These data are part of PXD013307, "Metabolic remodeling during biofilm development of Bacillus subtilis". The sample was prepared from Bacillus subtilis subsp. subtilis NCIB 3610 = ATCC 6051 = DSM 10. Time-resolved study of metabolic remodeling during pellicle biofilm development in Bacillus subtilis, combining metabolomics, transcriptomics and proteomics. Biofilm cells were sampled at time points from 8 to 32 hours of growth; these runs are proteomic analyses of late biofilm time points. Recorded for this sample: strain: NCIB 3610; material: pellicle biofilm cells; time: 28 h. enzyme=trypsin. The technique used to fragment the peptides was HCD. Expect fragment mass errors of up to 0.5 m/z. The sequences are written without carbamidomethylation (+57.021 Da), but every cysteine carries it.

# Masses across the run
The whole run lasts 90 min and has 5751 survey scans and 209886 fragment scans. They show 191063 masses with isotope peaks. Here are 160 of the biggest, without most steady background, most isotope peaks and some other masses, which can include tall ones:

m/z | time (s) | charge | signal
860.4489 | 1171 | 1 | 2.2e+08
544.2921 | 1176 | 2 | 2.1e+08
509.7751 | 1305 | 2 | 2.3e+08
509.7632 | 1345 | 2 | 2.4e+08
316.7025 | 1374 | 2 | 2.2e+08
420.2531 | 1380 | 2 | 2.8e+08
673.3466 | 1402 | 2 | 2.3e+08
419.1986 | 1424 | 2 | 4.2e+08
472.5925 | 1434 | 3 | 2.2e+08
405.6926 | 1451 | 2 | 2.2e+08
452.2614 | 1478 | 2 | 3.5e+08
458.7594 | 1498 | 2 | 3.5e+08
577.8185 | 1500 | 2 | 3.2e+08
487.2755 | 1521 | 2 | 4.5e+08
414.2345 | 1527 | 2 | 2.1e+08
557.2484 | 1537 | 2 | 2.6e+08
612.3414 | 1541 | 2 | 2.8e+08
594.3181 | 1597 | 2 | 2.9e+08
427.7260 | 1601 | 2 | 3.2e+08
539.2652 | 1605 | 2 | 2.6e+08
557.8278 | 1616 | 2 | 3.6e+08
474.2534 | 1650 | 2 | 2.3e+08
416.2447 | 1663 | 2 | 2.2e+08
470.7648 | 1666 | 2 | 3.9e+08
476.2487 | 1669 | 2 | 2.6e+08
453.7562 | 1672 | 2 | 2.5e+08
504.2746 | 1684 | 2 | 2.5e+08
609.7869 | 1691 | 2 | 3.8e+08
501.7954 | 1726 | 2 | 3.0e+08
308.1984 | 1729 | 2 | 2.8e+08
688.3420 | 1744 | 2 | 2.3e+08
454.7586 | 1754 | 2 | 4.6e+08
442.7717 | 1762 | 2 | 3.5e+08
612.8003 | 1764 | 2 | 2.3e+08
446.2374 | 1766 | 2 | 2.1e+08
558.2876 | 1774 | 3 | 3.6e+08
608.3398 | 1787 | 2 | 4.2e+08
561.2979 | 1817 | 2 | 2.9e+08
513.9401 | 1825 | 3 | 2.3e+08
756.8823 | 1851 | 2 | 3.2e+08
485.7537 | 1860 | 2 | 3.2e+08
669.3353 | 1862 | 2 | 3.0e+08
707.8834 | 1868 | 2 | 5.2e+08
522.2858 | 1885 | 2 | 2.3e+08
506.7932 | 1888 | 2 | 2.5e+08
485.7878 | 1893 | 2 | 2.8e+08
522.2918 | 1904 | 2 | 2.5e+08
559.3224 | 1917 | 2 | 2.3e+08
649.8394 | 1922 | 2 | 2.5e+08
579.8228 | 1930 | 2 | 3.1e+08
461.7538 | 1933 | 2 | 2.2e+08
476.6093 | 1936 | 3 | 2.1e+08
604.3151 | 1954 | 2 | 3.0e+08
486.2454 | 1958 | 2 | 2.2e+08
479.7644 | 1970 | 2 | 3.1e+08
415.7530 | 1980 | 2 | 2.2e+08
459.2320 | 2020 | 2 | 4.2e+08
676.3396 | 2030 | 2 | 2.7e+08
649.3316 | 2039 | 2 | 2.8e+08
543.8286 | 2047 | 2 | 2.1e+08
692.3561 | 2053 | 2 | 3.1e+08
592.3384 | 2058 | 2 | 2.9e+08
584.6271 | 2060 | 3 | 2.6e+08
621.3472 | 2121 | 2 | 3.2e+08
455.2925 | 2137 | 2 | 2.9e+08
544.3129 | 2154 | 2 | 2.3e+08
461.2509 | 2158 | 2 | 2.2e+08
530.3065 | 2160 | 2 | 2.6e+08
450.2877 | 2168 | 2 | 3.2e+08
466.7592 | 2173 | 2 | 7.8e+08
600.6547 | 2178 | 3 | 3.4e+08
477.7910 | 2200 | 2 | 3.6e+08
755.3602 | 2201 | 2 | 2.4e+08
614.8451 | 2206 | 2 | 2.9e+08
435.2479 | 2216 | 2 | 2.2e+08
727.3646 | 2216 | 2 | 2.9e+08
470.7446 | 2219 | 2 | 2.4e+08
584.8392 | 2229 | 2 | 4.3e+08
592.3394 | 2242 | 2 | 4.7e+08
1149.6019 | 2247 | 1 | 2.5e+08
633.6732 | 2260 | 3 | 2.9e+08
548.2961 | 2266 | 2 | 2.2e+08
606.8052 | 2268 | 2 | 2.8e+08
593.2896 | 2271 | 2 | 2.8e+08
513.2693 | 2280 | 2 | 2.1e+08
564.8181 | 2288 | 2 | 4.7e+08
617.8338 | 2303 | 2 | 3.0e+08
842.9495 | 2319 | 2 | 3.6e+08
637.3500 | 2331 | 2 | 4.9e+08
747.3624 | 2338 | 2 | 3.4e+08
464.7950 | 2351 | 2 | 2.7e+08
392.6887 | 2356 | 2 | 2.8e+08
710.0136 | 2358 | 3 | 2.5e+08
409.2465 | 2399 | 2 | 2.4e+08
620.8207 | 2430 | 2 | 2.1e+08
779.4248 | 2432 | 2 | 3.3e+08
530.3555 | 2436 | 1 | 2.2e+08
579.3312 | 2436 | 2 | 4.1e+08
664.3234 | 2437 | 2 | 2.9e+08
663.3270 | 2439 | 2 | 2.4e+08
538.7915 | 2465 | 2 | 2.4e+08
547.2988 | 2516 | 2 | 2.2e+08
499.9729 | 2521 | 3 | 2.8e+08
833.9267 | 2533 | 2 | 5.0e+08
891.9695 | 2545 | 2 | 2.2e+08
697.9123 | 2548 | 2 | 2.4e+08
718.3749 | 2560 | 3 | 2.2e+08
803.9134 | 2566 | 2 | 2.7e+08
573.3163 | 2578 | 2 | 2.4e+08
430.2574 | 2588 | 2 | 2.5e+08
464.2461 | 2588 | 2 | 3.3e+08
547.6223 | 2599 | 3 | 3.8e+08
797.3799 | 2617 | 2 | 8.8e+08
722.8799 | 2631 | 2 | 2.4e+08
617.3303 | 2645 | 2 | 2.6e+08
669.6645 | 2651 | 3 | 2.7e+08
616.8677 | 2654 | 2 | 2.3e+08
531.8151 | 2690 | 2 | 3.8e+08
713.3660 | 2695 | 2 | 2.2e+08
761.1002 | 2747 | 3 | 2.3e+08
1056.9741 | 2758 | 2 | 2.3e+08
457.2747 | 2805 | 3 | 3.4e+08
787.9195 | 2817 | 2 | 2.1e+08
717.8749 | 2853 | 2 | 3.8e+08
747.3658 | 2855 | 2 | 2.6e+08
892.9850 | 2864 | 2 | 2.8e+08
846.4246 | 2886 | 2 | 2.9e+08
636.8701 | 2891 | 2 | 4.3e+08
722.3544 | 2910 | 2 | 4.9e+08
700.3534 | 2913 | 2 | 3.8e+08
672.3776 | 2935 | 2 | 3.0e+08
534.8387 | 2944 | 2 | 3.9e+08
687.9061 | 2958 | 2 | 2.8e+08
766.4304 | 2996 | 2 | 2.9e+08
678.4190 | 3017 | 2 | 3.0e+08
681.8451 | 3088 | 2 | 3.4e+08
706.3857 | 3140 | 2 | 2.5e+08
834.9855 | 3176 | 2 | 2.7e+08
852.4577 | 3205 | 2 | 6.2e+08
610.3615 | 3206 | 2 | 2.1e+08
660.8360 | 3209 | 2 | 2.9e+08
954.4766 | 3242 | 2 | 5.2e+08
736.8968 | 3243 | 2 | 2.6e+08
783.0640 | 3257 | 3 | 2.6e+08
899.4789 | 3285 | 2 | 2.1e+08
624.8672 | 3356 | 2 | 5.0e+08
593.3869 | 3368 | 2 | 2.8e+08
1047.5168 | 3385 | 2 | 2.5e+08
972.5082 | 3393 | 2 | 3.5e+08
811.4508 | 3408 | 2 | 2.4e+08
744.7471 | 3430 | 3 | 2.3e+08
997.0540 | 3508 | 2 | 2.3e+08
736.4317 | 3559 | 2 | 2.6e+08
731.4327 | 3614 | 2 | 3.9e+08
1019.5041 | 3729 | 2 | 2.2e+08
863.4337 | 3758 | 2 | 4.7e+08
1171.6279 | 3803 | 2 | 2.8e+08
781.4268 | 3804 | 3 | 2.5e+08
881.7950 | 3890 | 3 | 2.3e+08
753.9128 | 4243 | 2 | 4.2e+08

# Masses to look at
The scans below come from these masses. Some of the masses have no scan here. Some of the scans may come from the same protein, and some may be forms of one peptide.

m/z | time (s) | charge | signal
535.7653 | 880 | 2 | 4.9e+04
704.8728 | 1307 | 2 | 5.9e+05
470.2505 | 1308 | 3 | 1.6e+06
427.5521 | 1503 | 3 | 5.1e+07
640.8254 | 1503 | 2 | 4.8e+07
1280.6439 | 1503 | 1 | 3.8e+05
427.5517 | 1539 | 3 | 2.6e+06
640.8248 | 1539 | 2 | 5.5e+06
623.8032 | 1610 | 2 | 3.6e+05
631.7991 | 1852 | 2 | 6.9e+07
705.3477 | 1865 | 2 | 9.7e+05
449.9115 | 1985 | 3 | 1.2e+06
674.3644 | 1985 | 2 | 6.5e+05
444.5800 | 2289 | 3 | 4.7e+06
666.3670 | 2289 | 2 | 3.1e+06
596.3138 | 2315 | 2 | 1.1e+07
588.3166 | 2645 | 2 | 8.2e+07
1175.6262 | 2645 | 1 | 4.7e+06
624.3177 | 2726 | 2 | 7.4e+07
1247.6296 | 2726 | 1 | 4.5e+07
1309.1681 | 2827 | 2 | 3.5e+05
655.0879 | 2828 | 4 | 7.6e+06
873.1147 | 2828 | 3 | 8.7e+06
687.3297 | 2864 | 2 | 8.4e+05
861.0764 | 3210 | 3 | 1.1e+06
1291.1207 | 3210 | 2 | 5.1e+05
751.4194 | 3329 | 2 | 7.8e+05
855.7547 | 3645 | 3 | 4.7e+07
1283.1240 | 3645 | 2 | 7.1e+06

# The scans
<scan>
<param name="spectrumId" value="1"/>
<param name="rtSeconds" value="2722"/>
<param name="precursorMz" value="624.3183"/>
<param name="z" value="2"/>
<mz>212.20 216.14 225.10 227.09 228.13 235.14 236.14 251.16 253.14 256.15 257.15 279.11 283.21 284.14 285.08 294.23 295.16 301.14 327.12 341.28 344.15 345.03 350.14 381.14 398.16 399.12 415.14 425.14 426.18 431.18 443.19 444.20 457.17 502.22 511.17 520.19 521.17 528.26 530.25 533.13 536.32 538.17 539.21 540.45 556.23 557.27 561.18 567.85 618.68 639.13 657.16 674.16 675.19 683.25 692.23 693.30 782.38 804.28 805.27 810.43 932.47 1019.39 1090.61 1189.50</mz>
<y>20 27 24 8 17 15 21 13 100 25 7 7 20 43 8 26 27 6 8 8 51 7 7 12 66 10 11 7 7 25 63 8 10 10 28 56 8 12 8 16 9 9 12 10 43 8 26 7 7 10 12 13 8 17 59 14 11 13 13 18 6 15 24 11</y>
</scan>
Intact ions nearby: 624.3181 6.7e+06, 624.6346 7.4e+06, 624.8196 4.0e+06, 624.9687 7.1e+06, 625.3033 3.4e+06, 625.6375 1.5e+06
Matched peaks: 216.14 -> b2, 295.16 -> y2, 327.12 -> b3-NH3, 344.15 -> b3, 415.14 -> a4, 425.14 -> b4-H2O, 426.18 -> b4-NH3, 443.19 -> b4, 444.20 -> b4 iso1, 528.26 -> a5, 539.21 -> b5-NH3, 556.23 -> b5, 557.27 -> b5 iso1, 692.23 -> y6, 693.30 -> y6 iso1, 805.27 -> y7, 810.43 -> a8
Match: SQQVLPNADYL, probability 99%

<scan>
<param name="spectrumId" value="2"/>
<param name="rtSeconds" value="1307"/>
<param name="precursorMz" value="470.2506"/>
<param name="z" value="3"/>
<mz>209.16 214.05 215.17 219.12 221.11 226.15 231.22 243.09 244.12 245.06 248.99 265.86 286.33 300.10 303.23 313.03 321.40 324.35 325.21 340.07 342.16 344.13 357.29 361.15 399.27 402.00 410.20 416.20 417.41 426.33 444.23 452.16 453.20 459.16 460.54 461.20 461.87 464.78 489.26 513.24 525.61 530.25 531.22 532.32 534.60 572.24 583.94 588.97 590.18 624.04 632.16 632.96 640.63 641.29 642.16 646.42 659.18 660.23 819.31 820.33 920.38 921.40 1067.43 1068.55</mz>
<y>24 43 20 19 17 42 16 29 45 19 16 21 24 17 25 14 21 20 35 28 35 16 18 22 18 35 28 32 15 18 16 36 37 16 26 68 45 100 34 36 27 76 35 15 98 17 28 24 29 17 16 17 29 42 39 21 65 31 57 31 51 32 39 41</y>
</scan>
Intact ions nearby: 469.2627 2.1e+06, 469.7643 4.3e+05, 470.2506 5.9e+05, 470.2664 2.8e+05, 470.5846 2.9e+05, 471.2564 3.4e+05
Matched peaks: 243.09 -> b2, 303.23 -> y2, 342.16 -> b3, 410.20 -> y6^2, 416.20 -> y3, 460.54 -> y7^2, 489.26 -> b4, 530.25 -> y4, 531.22 -> y4 iso1, 534.60 -> y8^2, 572.24 -> b5-H2O, 583.94 -> y9^2, 590.18 -> b5, 641.29 -> y10^2, 659.18 -> y5, 660.23 -> y5 iso1, 819.31 -> y6, 820.33 -> y6 iso1, 920.38 -> y7, 921.40 -> y7 iso1, 1067.43 -> y8
Match: KNVFTCENIRK, probability 99%

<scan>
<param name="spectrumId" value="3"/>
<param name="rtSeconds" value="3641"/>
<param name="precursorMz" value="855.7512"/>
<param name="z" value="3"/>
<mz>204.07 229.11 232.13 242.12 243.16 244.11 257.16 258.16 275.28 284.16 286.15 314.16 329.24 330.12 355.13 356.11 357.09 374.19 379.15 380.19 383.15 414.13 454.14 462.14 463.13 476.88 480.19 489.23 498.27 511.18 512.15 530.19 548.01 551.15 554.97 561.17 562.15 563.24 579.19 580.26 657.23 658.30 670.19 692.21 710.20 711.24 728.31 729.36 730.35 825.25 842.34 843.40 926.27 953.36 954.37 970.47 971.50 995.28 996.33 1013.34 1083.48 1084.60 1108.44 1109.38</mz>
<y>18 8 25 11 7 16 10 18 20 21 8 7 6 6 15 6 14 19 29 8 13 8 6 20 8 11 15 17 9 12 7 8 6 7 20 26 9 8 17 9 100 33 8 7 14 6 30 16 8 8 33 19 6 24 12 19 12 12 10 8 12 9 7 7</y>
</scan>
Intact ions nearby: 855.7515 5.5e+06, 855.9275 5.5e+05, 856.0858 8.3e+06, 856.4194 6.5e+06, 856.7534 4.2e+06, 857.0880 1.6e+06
Matched peaks: 204.07 -> a2, 232.13 -> b2, 257.16 -> y2-H2O, 329.24 -> y6^2, 374.19 -> y3, 379.15 -> b3, 380.19 -> b3 iso1, 462.14 -> b4-H2O, 463.13 -> b4-H2O iso1, 480.19 -> b4, 489.23 -> y4, 561.17 -> b5-H2O, 562.15 -> b5-H2O iso1, 579.19 -> b5, 657.23 -> y6, 658.30 -> y6 iso1, 692.21 -> b6-H2O, 710.20 -> b6, 711.24 -> b6 iso1, 728.31 -> y7, 729.36 -> y7 iso1, 842.34 -> y8, 843.40 -> y8 iso1, 926.27 -> b8, 970.47 -> y9, 971.50 -> y9 iso1, 1013.34 -> b9, 1083.48 -> y10, 1084.60 -> y10 iso1, 1108.44 -> b10-H2O
Match: CAFTVMTDSLLDQLQNAPADVQK, probability 99%

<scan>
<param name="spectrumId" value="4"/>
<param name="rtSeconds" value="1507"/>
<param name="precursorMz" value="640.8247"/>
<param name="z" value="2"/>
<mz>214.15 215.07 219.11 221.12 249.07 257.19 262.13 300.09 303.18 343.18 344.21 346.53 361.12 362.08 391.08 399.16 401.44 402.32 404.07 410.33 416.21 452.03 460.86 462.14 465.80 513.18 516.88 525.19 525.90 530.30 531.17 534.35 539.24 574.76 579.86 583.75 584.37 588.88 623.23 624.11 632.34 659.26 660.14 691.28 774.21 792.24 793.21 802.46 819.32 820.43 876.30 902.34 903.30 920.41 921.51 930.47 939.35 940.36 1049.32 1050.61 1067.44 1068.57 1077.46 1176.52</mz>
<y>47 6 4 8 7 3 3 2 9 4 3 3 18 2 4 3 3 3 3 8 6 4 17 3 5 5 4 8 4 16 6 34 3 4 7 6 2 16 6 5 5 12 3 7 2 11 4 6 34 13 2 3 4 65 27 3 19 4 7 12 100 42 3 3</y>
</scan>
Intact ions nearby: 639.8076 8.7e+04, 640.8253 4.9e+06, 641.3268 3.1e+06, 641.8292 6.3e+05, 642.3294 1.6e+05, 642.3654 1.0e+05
Against scan 2, the neutral mass is about 128.10 Da lighter. Shared peaks include that scan's y5, y6, y6^2, y7, y7^2, y8, y8^2 and y9^2. Shifted by that mass: scan 2's b3 to 214.15 (b2 here), b4 to 361.12 (b3 here), b5 to 462.14 (b4 here).
Matched peaks: 214.15 -> b2, 303.18 -> y2, 343.18 -> b3-H2O, 361.12 -> b3, 362.08 -> b3 iso1, 399.16 -> y3-NH3, 410.33 -> y6^2, 416.21 -> y3, 460.86 -> y7^2, 462.14 -> b4, 513.18 -> y4-NH3, 530.30 -> y4, 531.17 -> y4 iso1, 534.35 -> y8^2, 583.75 -> y9^2, 659.26 -> y5, 660.14 -> y5 iso1, 819.32 -> y6, 820.43 -> y6 iso1, 902.34 -> y7-H2O, 903.30 -> y7-NH3, 920.41 -> y7, 921.51 -> y7 iso1, 1067.44 -> y8, 1068.57 -> y8 iso1
Match: NVFTCENIRK, probability 99%

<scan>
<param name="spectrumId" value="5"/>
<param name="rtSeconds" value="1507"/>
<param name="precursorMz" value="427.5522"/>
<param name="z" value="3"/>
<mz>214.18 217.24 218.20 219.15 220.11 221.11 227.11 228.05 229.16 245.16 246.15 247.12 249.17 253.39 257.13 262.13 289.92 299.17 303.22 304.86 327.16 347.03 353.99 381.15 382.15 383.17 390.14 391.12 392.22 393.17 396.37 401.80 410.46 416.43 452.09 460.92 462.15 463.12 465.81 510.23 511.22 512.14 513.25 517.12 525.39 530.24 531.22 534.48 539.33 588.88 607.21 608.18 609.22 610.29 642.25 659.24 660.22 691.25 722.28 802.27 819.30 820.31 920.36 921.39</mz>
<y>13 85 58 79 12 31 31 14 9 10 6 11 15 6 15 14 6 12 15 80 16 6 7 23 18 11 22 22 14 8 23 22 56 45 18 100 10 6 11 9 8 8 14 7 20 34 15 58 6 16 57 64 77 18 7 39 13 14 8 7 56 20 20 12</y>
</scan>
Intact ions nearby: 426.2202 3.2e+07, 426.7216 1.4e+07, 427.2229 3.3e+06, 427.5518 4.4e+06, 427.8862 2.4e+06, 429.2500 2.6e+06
Same neutral mass as scan 4, at another charge and at about the same time. Shared peaks include scan 4's y2, y4, y5, y6, y6^2, y7, y7^2 and y8^2.
Matched peaks: 214.18 -> b2, 303.22 -> y2, 410.46 -> y6^2, 460.92 -> y7^2, 513.25 -> y4-NH3, 530.24 -> y4, 531.22 -> y4 iso1, 534.48 -> y8^2, 642.25 -> y5-NH3, 659.24 -> y5, 660.22 -> y5 iso1, 802.27 -> y6-NH3, 819.30 -> y6, 820.31 -> y6 iso1, 920.36 -> y7, 921.39 -> y7 iso1
Match: NVFTCENIRK, probability 99%

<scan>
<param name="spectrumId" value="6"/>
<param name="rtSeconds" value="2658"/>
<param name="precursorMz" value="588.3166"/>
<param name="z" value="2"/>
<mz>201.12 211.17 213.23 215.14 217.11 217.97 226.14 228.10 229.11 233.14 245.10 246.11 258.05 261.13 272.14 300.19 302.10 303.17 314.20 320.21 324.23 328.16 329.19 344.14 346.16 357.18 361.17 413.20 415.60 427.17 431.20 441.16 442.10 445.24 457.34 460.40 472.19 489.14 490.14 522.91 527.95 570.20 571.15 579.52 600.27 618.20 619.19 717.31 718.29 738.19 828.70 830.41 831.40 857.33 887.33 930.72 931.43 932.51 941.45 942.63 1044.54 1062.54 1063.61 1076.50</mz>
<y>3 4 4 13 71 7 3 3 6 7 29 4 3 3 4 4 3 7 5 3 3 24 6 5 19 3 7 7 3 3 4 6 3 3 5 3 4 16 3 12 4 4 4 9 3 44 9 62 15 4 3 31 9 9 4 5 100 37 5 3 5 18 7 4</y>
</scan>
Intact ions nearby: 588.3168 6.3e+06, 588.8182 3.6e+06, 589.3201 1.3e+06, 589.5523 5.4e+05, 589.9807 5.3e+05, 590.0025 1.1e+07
Matched peaks: 217.11 -> a2, 245.10 -> b2, 328.16 -> b3-H2O, 344.14 -> y2-NH3, 346.16 -> b3, 361.17 -> y2, 431.20 -> a4, 441.16 -> b4-H2O, 472.19 -> y3-NH3, 489.14 -> y3, 490.14 -> y3 iso1, 522.91 -> y8-H2O^2, 579.52 -> p-H2O^2, 600.27 -> y4-H2O, 618.20 -> y4, 619.19 -> y4 iso1, 717.31 -> y5, 718.29 -> y5 iso1, 830.41 -> y6, 831.40 -> y6 iso1, 931.43 -> y7, 932.51 -> y7 iso1, 1044.54 -> y8-H2O, 1062.54 -> y8, 1063.61 -> y8 iso1
Match: IMTLVEQWR, probability 99%

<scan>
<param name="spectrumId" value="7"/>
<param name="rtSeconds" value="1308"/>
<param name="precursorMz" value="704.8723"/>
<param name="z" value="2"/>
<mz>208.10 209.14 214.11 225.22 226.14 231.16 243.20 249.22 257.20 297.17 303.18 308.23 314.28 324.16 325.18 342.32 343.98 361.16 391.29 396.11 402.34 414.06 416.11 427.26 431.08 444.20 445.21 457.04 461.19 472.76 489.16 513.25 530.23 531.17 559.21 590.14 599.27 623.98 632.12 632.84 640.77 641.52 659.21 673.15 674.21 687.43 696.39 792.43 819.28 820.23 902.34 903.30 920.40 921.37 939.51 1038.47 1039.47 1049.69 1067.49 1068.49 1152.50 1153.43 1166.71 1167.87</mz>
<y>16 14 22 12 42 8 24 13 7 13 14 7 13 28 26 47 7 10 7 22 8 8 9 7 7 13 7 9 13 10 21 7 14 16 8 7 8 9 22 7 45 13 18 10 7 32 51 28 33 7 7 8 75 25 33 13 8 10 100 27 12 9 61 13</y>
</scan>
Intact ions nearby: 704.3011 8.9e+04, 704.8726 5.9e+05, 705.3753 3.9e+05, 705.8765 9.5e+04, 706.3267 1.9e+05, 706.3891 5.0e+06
Same neutral mass as scan 2, at another charge and at about the same time. The peaks in common include scan 2's b5, y2, y3, y4, y5, y6, y7 and y8.
Matched peaks: 225.22 -> b2-H2O, 226.14 -> b2-NH3, 243.20 -> b2, 303.18 -> y2, 314.28 -> a3, 324.16 -> b3-H2O, 342.32 -> b3, 416.11 -> y3, 461.19 -> a4, 489.16 -> b4, 513.25 -> y4-NH3, 530.23 -> y4, 590.14 -> b5, 640.77 -> y10^2, 659.21 -> y5, 819.28 -> y6, 820.23 -> y6 iso1, 902.34 -> y7-H2O, 903.30 -> y7-NH3, 920.40 -> y7, 921.37 -> y7 iso1, 1067.49 -> y8, 1068.49 -> y8 iso1, 1166.71 -> y9, 1167.87 -> y9 iso1
Match: KNVFTCENIRK, probability 99%

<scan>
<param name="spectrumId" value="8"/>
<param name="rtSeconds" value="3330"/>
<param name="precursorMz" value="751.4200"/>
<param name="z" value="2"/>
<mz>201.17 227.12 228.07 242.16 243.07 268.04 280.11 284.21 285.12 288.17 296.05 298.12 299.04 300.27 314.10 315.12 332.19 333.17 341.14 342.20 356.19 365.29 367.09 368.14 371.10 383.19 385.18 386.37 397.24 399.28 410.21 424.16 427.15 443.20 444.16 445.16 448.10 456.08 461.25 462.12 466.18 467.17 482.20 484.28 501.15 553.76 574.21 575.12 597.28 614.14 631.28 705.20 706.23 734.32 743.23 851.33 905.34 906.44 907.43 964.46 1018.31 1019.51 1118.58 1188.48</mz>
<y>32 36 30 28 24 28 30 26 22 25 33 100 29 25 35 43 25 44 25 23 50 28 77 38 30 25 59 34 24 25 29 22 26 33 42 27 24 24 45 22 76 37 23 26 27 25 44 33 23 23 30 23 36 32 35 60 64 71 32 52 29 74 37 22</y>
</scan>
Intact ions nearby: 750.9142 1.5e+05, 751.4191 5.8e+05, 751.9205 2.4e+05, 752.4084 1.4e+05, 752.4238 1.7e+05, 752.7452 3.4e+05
Matched peaks: 280.11 -> b3-H2O, 298.12 -> b3, 333.17 -> y3, 367.09 -> b4-H2O, 385.18 -> b4, 410.21 -> y7^2, 461.25 -> y4, 466.18 -> b5-H2O, 484.28 -> b5, 574.21 -> y5, 597.28 -> b6, 705.20 -> y6, 905.34 -> y8
Match: TPVSVISLMIQEGK, probability 99%

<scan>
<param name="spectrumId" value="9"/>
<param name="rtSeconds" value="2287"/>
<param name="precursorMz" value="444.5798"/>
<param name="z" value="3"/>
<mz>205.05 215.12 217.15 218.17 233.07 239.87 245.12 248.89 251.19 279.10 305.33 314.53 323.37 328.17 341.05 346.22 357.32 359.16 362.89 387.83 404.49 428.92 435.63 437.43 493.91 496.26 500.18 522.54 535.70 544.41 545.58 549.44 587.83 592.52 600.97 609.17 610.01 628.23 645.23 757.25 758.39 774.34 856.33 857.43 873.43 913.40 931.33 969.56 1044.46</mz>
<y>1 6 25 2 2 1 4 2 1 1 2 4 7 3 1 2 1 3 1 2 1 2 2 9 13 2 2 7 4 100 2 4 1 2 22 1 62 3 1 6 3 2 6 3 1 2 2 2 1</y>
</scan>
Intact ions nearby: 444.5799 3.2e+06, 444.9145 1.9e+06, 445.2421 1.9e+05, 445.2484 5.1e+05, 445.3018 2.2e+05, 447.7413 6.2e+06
Matched peaks: 217.15 -> a2, 245.12 -> b2, 323.37 -> y4^2, 328.17 -> b3-H2O, 387.83 -> y5^2, 437.43 -> y6^2, 493.91 -> y7^2, 544.41 -> y8^2, 600.97 -> y9-H2O^2, 610.01 -> y9^2, 628.23 -> y4-NH3
Match: IMTLVEQWRR, probability 99%

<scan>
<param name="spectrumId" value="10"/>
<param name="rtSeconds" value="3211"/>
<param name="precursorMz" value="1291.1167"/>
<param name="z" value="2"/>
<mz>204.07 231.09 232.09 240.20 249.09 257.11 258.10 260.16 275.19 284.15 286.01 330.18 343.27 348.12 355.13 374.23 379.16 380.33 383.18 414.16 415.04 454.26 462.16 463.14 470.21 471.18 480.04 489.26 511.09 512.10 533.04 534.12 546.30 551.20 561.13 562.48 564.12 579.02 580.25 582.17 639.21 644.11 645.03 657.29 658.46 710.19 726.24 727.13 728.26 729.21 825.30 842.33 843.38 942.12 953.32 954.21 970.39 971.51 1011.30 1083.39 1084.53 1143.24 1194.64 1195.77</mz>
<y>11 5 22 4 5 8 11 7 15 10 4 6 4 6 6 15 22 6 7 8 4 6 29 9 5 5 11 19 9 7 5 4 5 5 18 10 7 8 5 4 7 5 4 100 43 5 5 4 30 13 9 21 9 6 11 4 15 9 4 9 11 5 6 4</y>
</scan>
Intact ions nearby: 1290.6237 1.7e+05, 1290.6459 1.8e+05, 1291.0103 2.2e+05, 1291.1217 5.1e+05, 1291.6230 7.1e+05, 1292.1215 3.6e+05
Compared with scan 3, this peptide measures about 15.99 Da heavier. The peaks in common include scan 3's b5, y3, y4, y6, y7, y8, y9 and y10. Shifted by that mass: scan 3's b6 to 726.24, b8 to 942.12.
Matched peaks: 204.07 -> a2, 232.09 -> b2, 257.11 -> y2-H2O, 258.10 -> y2-NH3, 275.19 -> y2, 374.23 -> y3, 379.16 -> b3, 380.33 -> b3 iso1, 462.16 -> b4-H2O, 463.14 -> b4-H2O iso1, 480.04 -> b4, 489.26 -> y4, 551.20 -> a5, 561.13 -> b5-H2O, 579.02 -> b5, 639.21 -> y6-H2O, 657.29 -> y6, 658.46 -> y6 iso1, 726.24 -> b6, 728.26 -> y7, 729.21 -> y7 iso1, 825.30 -> y8-NH3, 842.33 -> y8, 843.38 -> y8 iso1, 942.12 -> b8, 953.32 -> y9-NH3, 954.21 -> y9-NH3 iso1, 970.39 -> y9, 971.51 -> y9 iso1, 1011.30 -> b9-H2O, 1083.39 -> y10, 1194.64 -> y11-NH3, 1195.77 -> y11-NH3 iso1
Match: CAFTVM(+15.99)TDSLLDQLQNAPADVQK, probability 99%

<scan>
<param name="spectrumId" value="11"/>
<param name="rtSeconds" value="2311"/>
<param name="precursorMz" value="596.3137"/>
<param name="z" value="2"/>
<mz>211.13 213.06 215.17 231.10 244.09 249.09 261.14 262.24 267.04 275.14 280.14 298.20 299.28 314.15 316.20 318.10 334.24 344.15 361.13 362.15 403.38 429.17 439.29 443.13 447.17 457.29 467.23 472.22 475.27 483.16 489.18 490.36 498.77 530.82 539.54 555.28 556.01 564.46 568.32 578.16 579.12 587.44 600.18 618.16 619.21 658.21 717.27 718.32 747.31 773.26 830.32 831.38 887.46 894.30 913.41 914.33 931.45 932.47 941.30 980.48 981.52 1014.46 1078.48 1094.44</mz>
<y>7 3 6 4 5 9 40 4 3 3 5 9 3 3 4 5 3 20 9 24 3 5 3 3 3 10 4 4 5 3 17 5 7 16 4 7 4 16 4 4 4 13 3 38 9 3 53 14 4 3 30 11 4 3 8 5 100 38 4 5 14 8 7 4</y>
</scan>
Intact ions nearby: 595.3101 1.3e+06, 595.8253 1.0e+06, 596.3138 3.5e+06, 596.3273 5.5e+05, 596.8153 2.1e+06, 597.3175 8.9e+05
Relative to scan 6, this peptide measures about 15.99 Da heavier. The peaks in common include that scan's y2, y3, y4, y5, y6 and y7. Shifted by that mass: that scan's b2 to 261.14, b3 to 362.15, y8 to 1078.48.
Matched peaks: 261.14 -> b2, 334.24 -> a3, 344.15 -> b3-H2O or y2-NH3, 361.13 -> y2, 362.15 -> b3, 447.17 -> a4, 457.29 -> b4-H2O or y7-H2O^2, 472.22 -> y3-NH3, 475.27 -> b4, 489.18 -> y3, 490.36 -> y3 iso1, 530.82 -> y8-H2O^2, 587.44 -> p-H2O^2, 600.18 -> y4-H2O, 618.16 -> y4, 619.21 -> y4 iso1, 717.27 -> y5, 718.32 -> y5 iso1, 830.32 -> y6, 831.38 -> b7, 913.41 -> y7-H2O, 931.45 -> y7, 932.47 -> y7 iso1, 1078.48 -> y8
Match: IM(+15.99)TLVEQWR, probability 99%

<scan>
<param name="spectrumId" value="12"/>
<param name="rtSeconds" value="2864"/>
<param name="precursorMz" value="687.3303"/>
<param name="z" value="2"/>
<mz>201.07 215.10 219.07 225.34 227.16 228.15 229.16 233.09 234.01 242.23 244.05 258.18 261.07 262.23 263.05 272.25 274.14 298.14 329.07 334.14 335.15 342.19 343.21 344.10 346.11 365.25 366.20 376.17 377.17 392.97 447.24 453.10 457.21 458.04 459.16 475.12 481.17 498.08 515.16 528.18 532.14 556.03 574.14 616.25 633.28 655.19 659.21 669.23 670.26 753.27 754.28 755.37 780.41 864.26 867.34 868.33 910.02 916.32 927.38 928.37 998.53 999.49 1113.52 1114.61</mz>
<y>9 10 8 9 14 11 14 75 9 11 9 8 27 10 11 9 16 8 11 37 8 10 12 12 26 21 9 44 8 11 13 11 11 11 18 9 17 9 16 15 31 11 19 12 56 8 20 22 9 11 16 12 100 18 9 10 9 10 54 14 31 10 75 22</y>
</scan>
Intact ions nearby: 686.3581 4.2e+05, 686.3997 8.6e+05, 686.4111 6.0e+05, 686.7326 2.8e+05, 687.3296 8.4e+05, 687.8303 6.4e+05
Matched peaks: 215.10 -> y2-NH3, 233.09 -> a2, 261.07 -> b2, 329.07 -> y3-NH3, 346.11 -> y3, 376.17 -> b3, 377.17 -> b3 iso1, 447.24 -> b4, 457.21 -> y4-H2O, 475.12 -> y4, 515.16 -> y5-NH3, 532.14 -> y5, 616.25 -> y6-NH3, 633.28 -> y6, 780.41 -> y7, 927.38 -> y8, 928.37 -> y8 iso1, 998.53 -> y9, 999.49 -> y9 iso1, 1113.52 -> y10, 1114.61 -> y10 iso1
Match: IFDAFFTGENGR, probability 99%

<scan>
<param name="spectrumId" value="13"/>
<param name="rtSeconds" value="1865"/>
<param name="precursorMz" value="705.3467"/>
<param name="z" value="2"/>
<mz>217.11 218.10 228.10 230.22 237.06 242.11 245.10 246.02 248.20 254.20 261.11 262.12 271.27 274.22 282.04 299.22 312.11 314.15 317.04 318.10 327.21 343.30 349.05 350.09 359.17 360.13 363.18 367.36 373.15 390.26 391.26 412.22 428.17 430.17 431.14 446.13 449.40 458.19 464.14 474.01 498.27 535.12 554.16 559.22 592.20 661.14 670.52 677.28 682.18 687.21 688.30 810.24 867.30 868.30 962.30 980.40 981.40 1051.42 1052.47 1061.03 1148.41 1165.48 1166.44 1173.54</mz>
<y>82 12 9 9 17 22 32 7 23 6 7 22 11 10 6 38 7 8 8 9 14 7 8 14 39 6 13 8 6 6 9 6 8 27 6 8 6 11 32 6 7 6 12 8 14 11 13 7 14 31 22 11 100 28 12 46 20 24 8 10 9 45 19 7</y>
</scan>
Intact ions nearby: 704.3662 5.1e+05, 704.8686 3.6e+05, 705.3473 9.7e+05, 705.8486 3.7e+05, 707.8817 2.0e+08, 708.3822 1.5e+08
Matched peaks: 217.11 -> a2, 245.10 -> b2, 262.12 -> y2, 359.17 -> b3, 360.13 -> b3 iso1, 373.15 -> y3-H2O, 391.26 -> y3, 412.22 -> b4-H2O, 430.17 -> b4, 431.14 -> b4 iso1, 554.16 -> y4, 682.18 -> y5, 810.24 -> y6, 867.30 -> y7, 868.30 -> y7 iso1, 980.40 -> y8, 981.40 -> y8 iso1, 1051.42 -> y9, 1052.47 -> y9 iso1, 1148.41 -> b10, 1165.48 -> y10, 1166.44 -> y10 iso1
Match: MINALGQQYESR, probability 99%

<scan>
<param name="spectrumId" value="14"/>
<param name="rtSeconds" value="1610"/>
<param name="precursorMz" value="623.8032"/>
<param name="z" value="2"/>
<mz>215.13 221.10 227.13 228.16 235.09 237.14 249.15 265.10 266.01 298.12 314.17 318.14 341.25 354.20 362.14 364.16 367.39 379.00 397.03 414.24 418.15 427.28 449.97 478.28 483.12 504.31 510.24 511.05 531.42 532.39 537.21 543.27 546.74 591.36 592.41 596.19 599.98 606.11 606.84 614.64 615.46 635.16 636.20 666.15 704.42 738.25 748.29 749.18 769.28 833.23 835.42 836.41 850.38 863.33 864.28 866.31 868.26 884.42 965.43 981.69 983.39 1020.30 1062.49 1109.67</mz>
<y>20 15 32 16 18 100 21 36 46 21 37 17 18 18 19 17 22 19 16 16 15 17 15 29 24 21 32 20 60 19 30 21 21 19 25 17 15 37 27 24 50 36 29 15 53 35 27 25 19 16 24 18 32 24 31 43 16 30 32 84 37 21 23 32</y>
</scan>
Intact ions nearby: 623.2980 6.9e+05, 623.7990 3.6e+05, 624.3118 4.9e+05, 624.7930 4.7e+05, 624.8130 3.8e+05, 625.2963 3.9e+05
Matched peaks: 215.13 -> y2-NH3, 249.15 -> b2-NH3, 266.01 -> b2, 379.00 -> b3-H2O, 397.03 -> b3, 537.21 -> y5, 614.64 -> p-H2O^2, 666.15 -> y6, 850.38 -> y8, 981.69 -> y9, 1109.67 -> y10
Match: HQMALEYAAGR, probability 98%

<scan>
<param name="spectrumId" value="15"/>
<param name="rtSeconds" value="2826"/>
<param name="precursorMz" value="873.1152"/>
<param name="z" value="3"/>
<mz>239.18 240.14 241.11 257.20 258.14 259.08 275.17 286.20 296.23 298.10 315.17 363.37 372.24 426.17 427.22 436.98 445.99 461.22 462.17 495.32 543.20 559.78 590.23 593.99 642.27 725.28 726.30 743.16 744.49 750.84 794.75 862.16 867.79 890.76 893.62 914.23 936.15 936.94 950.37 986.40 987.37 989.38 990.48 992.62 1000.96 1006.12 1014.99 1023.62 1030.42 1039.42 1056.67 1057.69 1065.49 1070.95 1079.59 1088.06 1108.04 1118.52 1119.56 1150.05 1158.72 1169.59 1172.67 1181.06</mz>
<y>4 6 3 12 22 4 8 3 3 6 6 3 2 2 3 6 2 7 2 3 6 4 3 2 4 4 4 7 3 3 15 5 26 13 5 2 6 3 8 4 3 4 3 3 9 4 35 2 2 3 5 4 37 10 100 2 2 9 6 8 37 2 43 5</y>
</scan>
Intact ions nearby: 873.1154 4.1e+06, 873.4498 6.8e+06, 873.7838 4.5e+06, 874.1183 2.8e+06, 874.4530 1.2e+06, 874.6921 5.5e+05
Matched peaks: 257.20 -> y2-H2O, 258.14 -> a2 or y2-NH3, 275.17 -> y2, 286.20 -> b2, 315.17 -> a3, 461.22 -> y3, 462.17 -> y3 iso1, 543.20 -> b5, 559.78 -> b10^2, 590.23 -> y4, 642.27 -> b6, 725.28 -> b7-H2O, 794.75 -> b14^2, 893.62 -> b16^2, 989.38 -> b9, 1014.99 -> b18^2, 1030.42 -> y8, 1118.52 -> b10, 1119.56 -> b10 iso1, 1169.59 -> y9-NH3
Match: REGAEVTFVELAERPTIEEWQK, probability 99%

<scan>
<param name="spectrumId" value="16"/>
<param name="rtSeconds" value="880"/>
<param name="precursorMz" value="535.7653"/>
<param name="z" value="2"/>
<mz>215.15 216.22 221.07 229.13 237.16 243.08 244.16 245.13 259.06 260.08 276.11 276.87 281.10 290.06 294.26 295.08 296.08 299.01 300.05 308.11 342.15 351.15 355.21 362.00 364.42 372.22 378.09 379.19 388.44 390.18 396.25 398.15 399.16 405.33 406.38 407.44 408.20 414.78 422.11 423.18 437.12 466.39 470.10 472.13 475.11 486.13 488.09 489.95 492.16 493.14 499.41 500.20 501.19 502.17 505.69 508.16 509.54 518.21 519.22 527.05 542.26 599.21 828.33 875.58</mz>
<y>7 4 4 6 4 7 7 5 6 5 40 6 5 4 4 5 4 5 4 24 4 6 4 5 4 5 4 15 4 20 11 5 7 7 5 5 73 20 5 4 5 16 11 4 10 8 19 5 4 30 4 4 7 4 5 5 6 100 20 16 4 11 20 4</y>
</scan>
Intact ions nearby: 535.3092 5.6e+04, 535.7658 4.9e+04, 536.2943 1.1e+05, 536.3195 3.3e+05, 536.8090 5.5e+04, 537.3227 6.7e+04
Matched peaks: 215.15 -> a2, 243.08 -> b2, 259.06 -> y2-NH3, 276.11 -> y2, 414.78 -> y7^2, 472.13 -> b4, 501.19 -> a5, 527.05 -> p-H2O^2, 542.26 -> y4, 599.21 -> y5, 828.33 -> y7
Match: IETQGHETR, probability 99%

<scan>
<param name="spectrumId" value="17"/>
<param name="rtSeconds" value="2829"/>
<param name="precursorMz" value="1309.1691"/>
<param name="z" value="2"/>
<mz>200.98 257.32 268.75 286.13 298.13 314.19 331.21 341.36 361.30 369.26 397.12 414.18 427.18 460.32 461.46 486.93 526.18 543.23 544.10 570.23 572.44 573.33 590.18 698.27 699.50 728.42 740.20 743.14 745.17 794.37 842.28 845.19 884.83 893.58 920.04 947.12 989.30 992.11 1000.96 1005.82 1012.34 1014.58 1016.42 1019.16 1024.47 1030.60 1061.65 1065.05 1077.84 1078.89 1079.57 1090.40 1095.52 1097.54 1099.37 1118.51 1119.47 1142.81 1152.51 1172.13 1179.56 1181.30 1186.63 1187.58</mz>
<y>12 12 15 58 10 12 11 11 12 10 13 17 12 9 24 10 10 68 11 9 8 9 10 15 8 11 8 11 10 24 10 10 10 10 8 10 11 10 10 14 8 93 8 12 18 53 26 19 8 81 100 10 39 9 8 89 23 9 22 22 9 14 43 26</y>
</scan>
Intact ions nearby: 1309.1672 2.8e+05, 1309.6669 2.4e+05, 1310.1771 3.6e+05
Same neutral mass as scan 15, in a different charge state and at about the same time. Shared peaks include that scan's b2, b5, b10, b18^2, y4 and y8.
Matched peaks: 286.13 -> b2, 397.12 -> b4-NH3, 414.18 -> b4, 526.18 -> b5-NH3, 543.23 -> b5, 544.10 -> b5 iso1, 590.18 -> y4, 1014.58 -> b18^2, 1030.60 -> y8, 1078.89 -> b19^2, 1118.51 -> b10, 1119.47 -> b10 iso1, 1186.63 -> y9, 1187.58 -> y9 iso1
Match: REGAEVTFVELAERPTIEEWQK, probability 99%

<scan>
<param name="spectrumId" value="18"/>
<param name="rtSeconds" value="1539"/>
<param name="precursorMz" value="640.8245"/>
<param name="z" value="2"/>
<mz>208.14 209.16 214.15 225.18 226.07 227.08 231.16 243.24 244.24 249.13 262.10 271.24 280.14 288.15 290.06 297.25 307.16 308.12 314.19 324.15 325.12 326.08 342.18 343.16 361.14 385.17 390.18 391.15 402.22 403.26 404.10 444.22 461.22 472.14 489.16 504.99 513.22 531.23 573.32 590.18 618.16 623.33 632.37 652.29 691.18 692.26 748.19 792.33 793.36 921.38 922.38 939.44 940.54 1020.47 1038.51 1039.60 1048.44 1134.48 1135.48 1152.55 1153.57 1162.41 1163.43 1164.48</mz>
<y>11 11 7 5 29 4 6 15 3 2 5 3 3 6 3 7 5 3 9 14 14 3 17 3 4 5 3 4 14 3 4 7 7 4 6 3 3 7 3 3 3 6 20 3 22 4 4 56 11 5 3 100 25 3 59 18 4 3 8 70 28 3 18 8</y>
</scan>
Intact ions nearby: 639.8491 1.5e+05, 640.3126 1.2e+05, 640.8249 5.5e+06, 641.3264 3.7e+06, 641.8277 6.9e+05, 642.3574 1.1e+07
Relative to scan 2, this peptide measures about 128.10 Da lighter. Shared peaks include that scan's b2, b3 and b5. Moved by the same mass: that scan's y3 to 288.15 (y2 here), y4 to 402.22 (y3 here), y5 to 531.23 (y4 here), y6 to 691.18 (y5 here), y7 to 792.33 (y6 here).
Matched peaks: 225.18 -> b2-H2O, 226.07 -> b2-NH3, 243.24 -> b2, 271.24 -> y2-NH3, 288.15 -> y2, 314.19 -> a3, 324.15 -> b3-H2O, 342.18 -> b3, 385.17 -> y3-NH3, 402.22 -> y3, 403.26 -> y3 iso1, 513.22 -> y4-H2O, 531.23 -> y4, 573.32 -> b5-NH3, 590.18 -> b5, 691.18 -> y5, 692.26 -> y5 iso1, 792.33 -> y6, 793.36 -> y6 iso1, 921.38 -> y7-H2O, 939.44 -> y7, 940.54 -> y7 iso1, 1020.47 -> y8-H2O, 1038.51 -> y8, 1039.60 -> y8 iso1, 1134.48 -> y9-H2O, 1135.48 -> y9-NH3, 1152.55 -> y9, 1153.57 -> y9 iso1
Match: KNVFTCENIR, probability 99%

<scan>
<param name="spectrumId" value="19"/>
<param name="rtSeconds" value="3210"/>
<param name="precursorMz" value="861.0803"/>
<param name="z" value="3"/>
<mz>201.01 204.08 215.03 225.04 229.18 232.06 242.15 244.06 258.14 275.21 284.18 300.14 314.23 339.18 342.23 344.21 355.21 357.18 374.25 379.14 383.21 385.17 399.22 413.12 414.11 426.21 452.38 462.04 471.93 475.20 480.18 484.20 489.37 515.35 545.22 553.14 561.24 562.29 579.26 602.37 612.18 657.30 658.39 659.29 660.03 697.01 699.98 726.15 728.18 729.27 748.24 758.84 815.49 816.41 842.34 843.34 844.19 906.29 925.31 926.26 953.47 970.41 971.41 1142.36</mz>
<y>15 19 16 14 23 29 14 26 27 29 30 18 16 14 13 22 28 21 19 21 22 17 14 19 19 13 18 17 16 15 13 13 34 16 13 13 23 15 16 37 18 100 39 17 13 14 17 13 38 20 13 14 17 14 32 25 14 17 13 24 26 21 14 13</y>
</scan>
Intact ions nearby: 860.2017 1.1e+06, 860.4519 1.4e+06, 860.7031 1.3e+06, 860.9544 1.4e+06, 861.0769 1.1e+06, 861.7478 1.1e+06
The same neutral mass as scan 10, at another charge and at about the same time. Recurring here: scan 10's b6, y2, y3, y4, y6, y7, y8 and y9.
Matched peaks: 204.08 -> a2, 232.06 -> b2, 258.14 -> y2-NH3, 275.21 -> y2, 357.18 -> y3-NH3, 374.25 -> y3, 379.14 -> b3, 480.18 -> b4, 489.37 -> y4, 561.24 -> b5-H2O, 579.26 -> b5, 657.30 -> y6, 658.39 -> y6 iso1, 726.15 -> b6, 728.18 -> y7, 729.27 -> y7 iso1, 842.34 -> y8, 953.47 -> y9-NH3, 970.41 -> y9, 971.41 -> y9 iso1, 1142.36 -> b10
Match: CAFTVM(+15.99)TDSLLDQLQNAPADVQK, probability 99%

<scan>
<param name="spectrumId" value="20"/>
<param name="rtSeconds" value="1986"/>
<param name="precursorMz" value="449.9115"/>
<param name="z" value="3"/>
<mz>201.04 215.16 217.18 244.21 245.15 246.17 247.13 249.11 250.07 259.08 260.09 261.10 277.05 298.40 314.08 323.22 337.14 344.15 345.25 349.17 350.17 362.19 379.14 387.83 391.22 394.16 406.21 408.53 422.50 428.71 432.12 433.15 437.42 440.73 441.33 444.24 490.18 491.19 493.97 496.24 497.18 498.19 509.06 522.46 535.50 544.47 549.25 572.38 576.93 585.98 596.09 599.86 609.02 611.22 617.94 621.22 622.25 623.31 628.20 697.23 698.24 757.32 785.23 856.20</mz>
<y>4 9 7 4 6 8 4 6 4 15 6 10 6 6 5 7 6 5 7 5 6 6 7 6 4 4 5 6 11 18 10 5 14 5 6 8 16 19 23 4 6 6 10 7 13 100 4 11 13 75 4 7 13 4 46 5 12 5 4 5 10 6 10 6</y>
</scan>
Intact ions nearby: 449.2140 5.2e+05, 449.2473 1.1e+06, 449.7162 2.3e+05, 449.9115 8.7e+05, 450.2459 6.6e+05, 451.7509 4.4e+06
Against scan 9, the neutral mass is about 16.00 Da heavier. Recurring here: scan 9's y5^2, y6^2, y7^2 and y8^2. Moved by the same mass, divided by the ion's charge: that scan's b2 to 261.10, y9^2 to 617.94.
Matched peaks: 259.08 -> y5^3 or y3^2, 261.10 -> b2, 362.19 -> b3, 387.83 -> y5^2, 437.42 -> y6^2, 493.97 -> y7^2, 509.06 -> b8^2, 535.50 -> y8-H2O^2, 544.47 -> y8^2, 609.02 -> y9-H2O^2, 617.94 -> y9^2
Match: IM(+15.99)TLVEQWRR, probability 99%

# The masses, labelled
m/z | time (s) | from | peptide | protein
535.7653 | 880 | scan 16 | IETQGHETR | yvcQ
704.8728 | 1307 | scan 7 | KNVFTCENIRK | dhbB
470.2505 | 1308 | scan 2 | KNVFTCENIRK | dhbB
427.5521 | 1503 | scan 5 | NVFTCENIRK | dhbB
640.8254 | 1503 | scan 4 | NVFTCENIRK | dhbB
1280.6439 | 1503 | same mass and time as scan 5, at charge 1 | NVFTCENIRK | dhbB
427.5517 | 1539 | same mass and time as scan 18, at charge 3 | KNVFTCENIR | dhbB
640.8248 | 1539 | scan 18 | KNVFTCENIR | dhbB
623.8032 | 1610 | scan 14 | HQMALEYAAGR | dhbB
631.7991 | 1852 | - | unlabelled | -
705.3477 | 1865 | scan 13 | MINALGQQYESR | yvcQ
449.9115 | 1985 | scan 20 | IM(+15.99)TLVEQWRR | dhbB
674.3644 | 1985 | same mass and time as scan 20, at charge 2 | IM(+15.99)TLVEQWRR | dhbB
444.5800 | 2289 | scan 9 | IMTLVEQWRR | dhbB
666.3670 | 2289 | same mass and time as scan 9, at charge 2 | IMTLVEQWRR | dhbB
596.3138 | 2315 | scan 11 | IM(+15.99)TLVEQWR | dhbB
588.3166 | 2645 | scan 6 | IMTLVEQWR | dhbB
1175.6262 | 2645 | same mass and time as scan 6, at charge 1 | IMTLVEQWR | dhbB
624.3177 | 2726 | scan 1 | SQQVLPNADYL | dhbB
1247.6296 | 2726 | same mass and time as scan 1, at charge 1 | SQQVLPNADYL | dhbB
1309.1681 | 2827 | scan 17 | REGAEVTFVELAERPTIEEWQK | dhbB
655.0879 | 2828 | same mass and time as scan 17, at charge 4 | REGAEVTFVELAERPTIEEWQK | dhbB
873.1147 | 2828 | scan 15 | REGAEVTFVELAERPTIEEWQK | dhbB
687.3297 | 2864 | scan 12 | IFDAFFTGENGR | yvcQ
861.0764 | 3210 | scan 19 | CAFTVM(+15.99)TDSLLDQLQNAPADVQK | dhbB
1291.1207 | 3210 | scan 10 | CAFTVM(+15.99)TDSLLDQLQNAPADVQK | dhbB
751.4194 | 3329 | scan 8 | TPVSVISLMIQEGK | yvcQ
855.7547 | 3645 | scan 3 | CAFTVMTDSLLDQLQNAPADVQK | dhbB
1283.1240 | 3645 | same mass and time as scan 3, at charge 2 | CAFTVMTDSLLDQLQNAPADVQK | dhbB

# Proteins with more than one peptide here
- Scans 1, 2, 3, 4, 5, 6, 7, 9, 10, 11, 14, 15, 17, 18, 19 and 20: 9 peptides of Isochorismatase (dhbB, P45743). These scans cover residues 186-219, 227-237, 266-296 and 302-312 of its 312 residues.
- Scans 8, 12, 13 and 16: 4 peptides of Sensor histidine kinase YvcQ (yvcQ, O06979). These scans cover residues 105-116, 140-153, 268-276 and 294-305 of its 356 residues.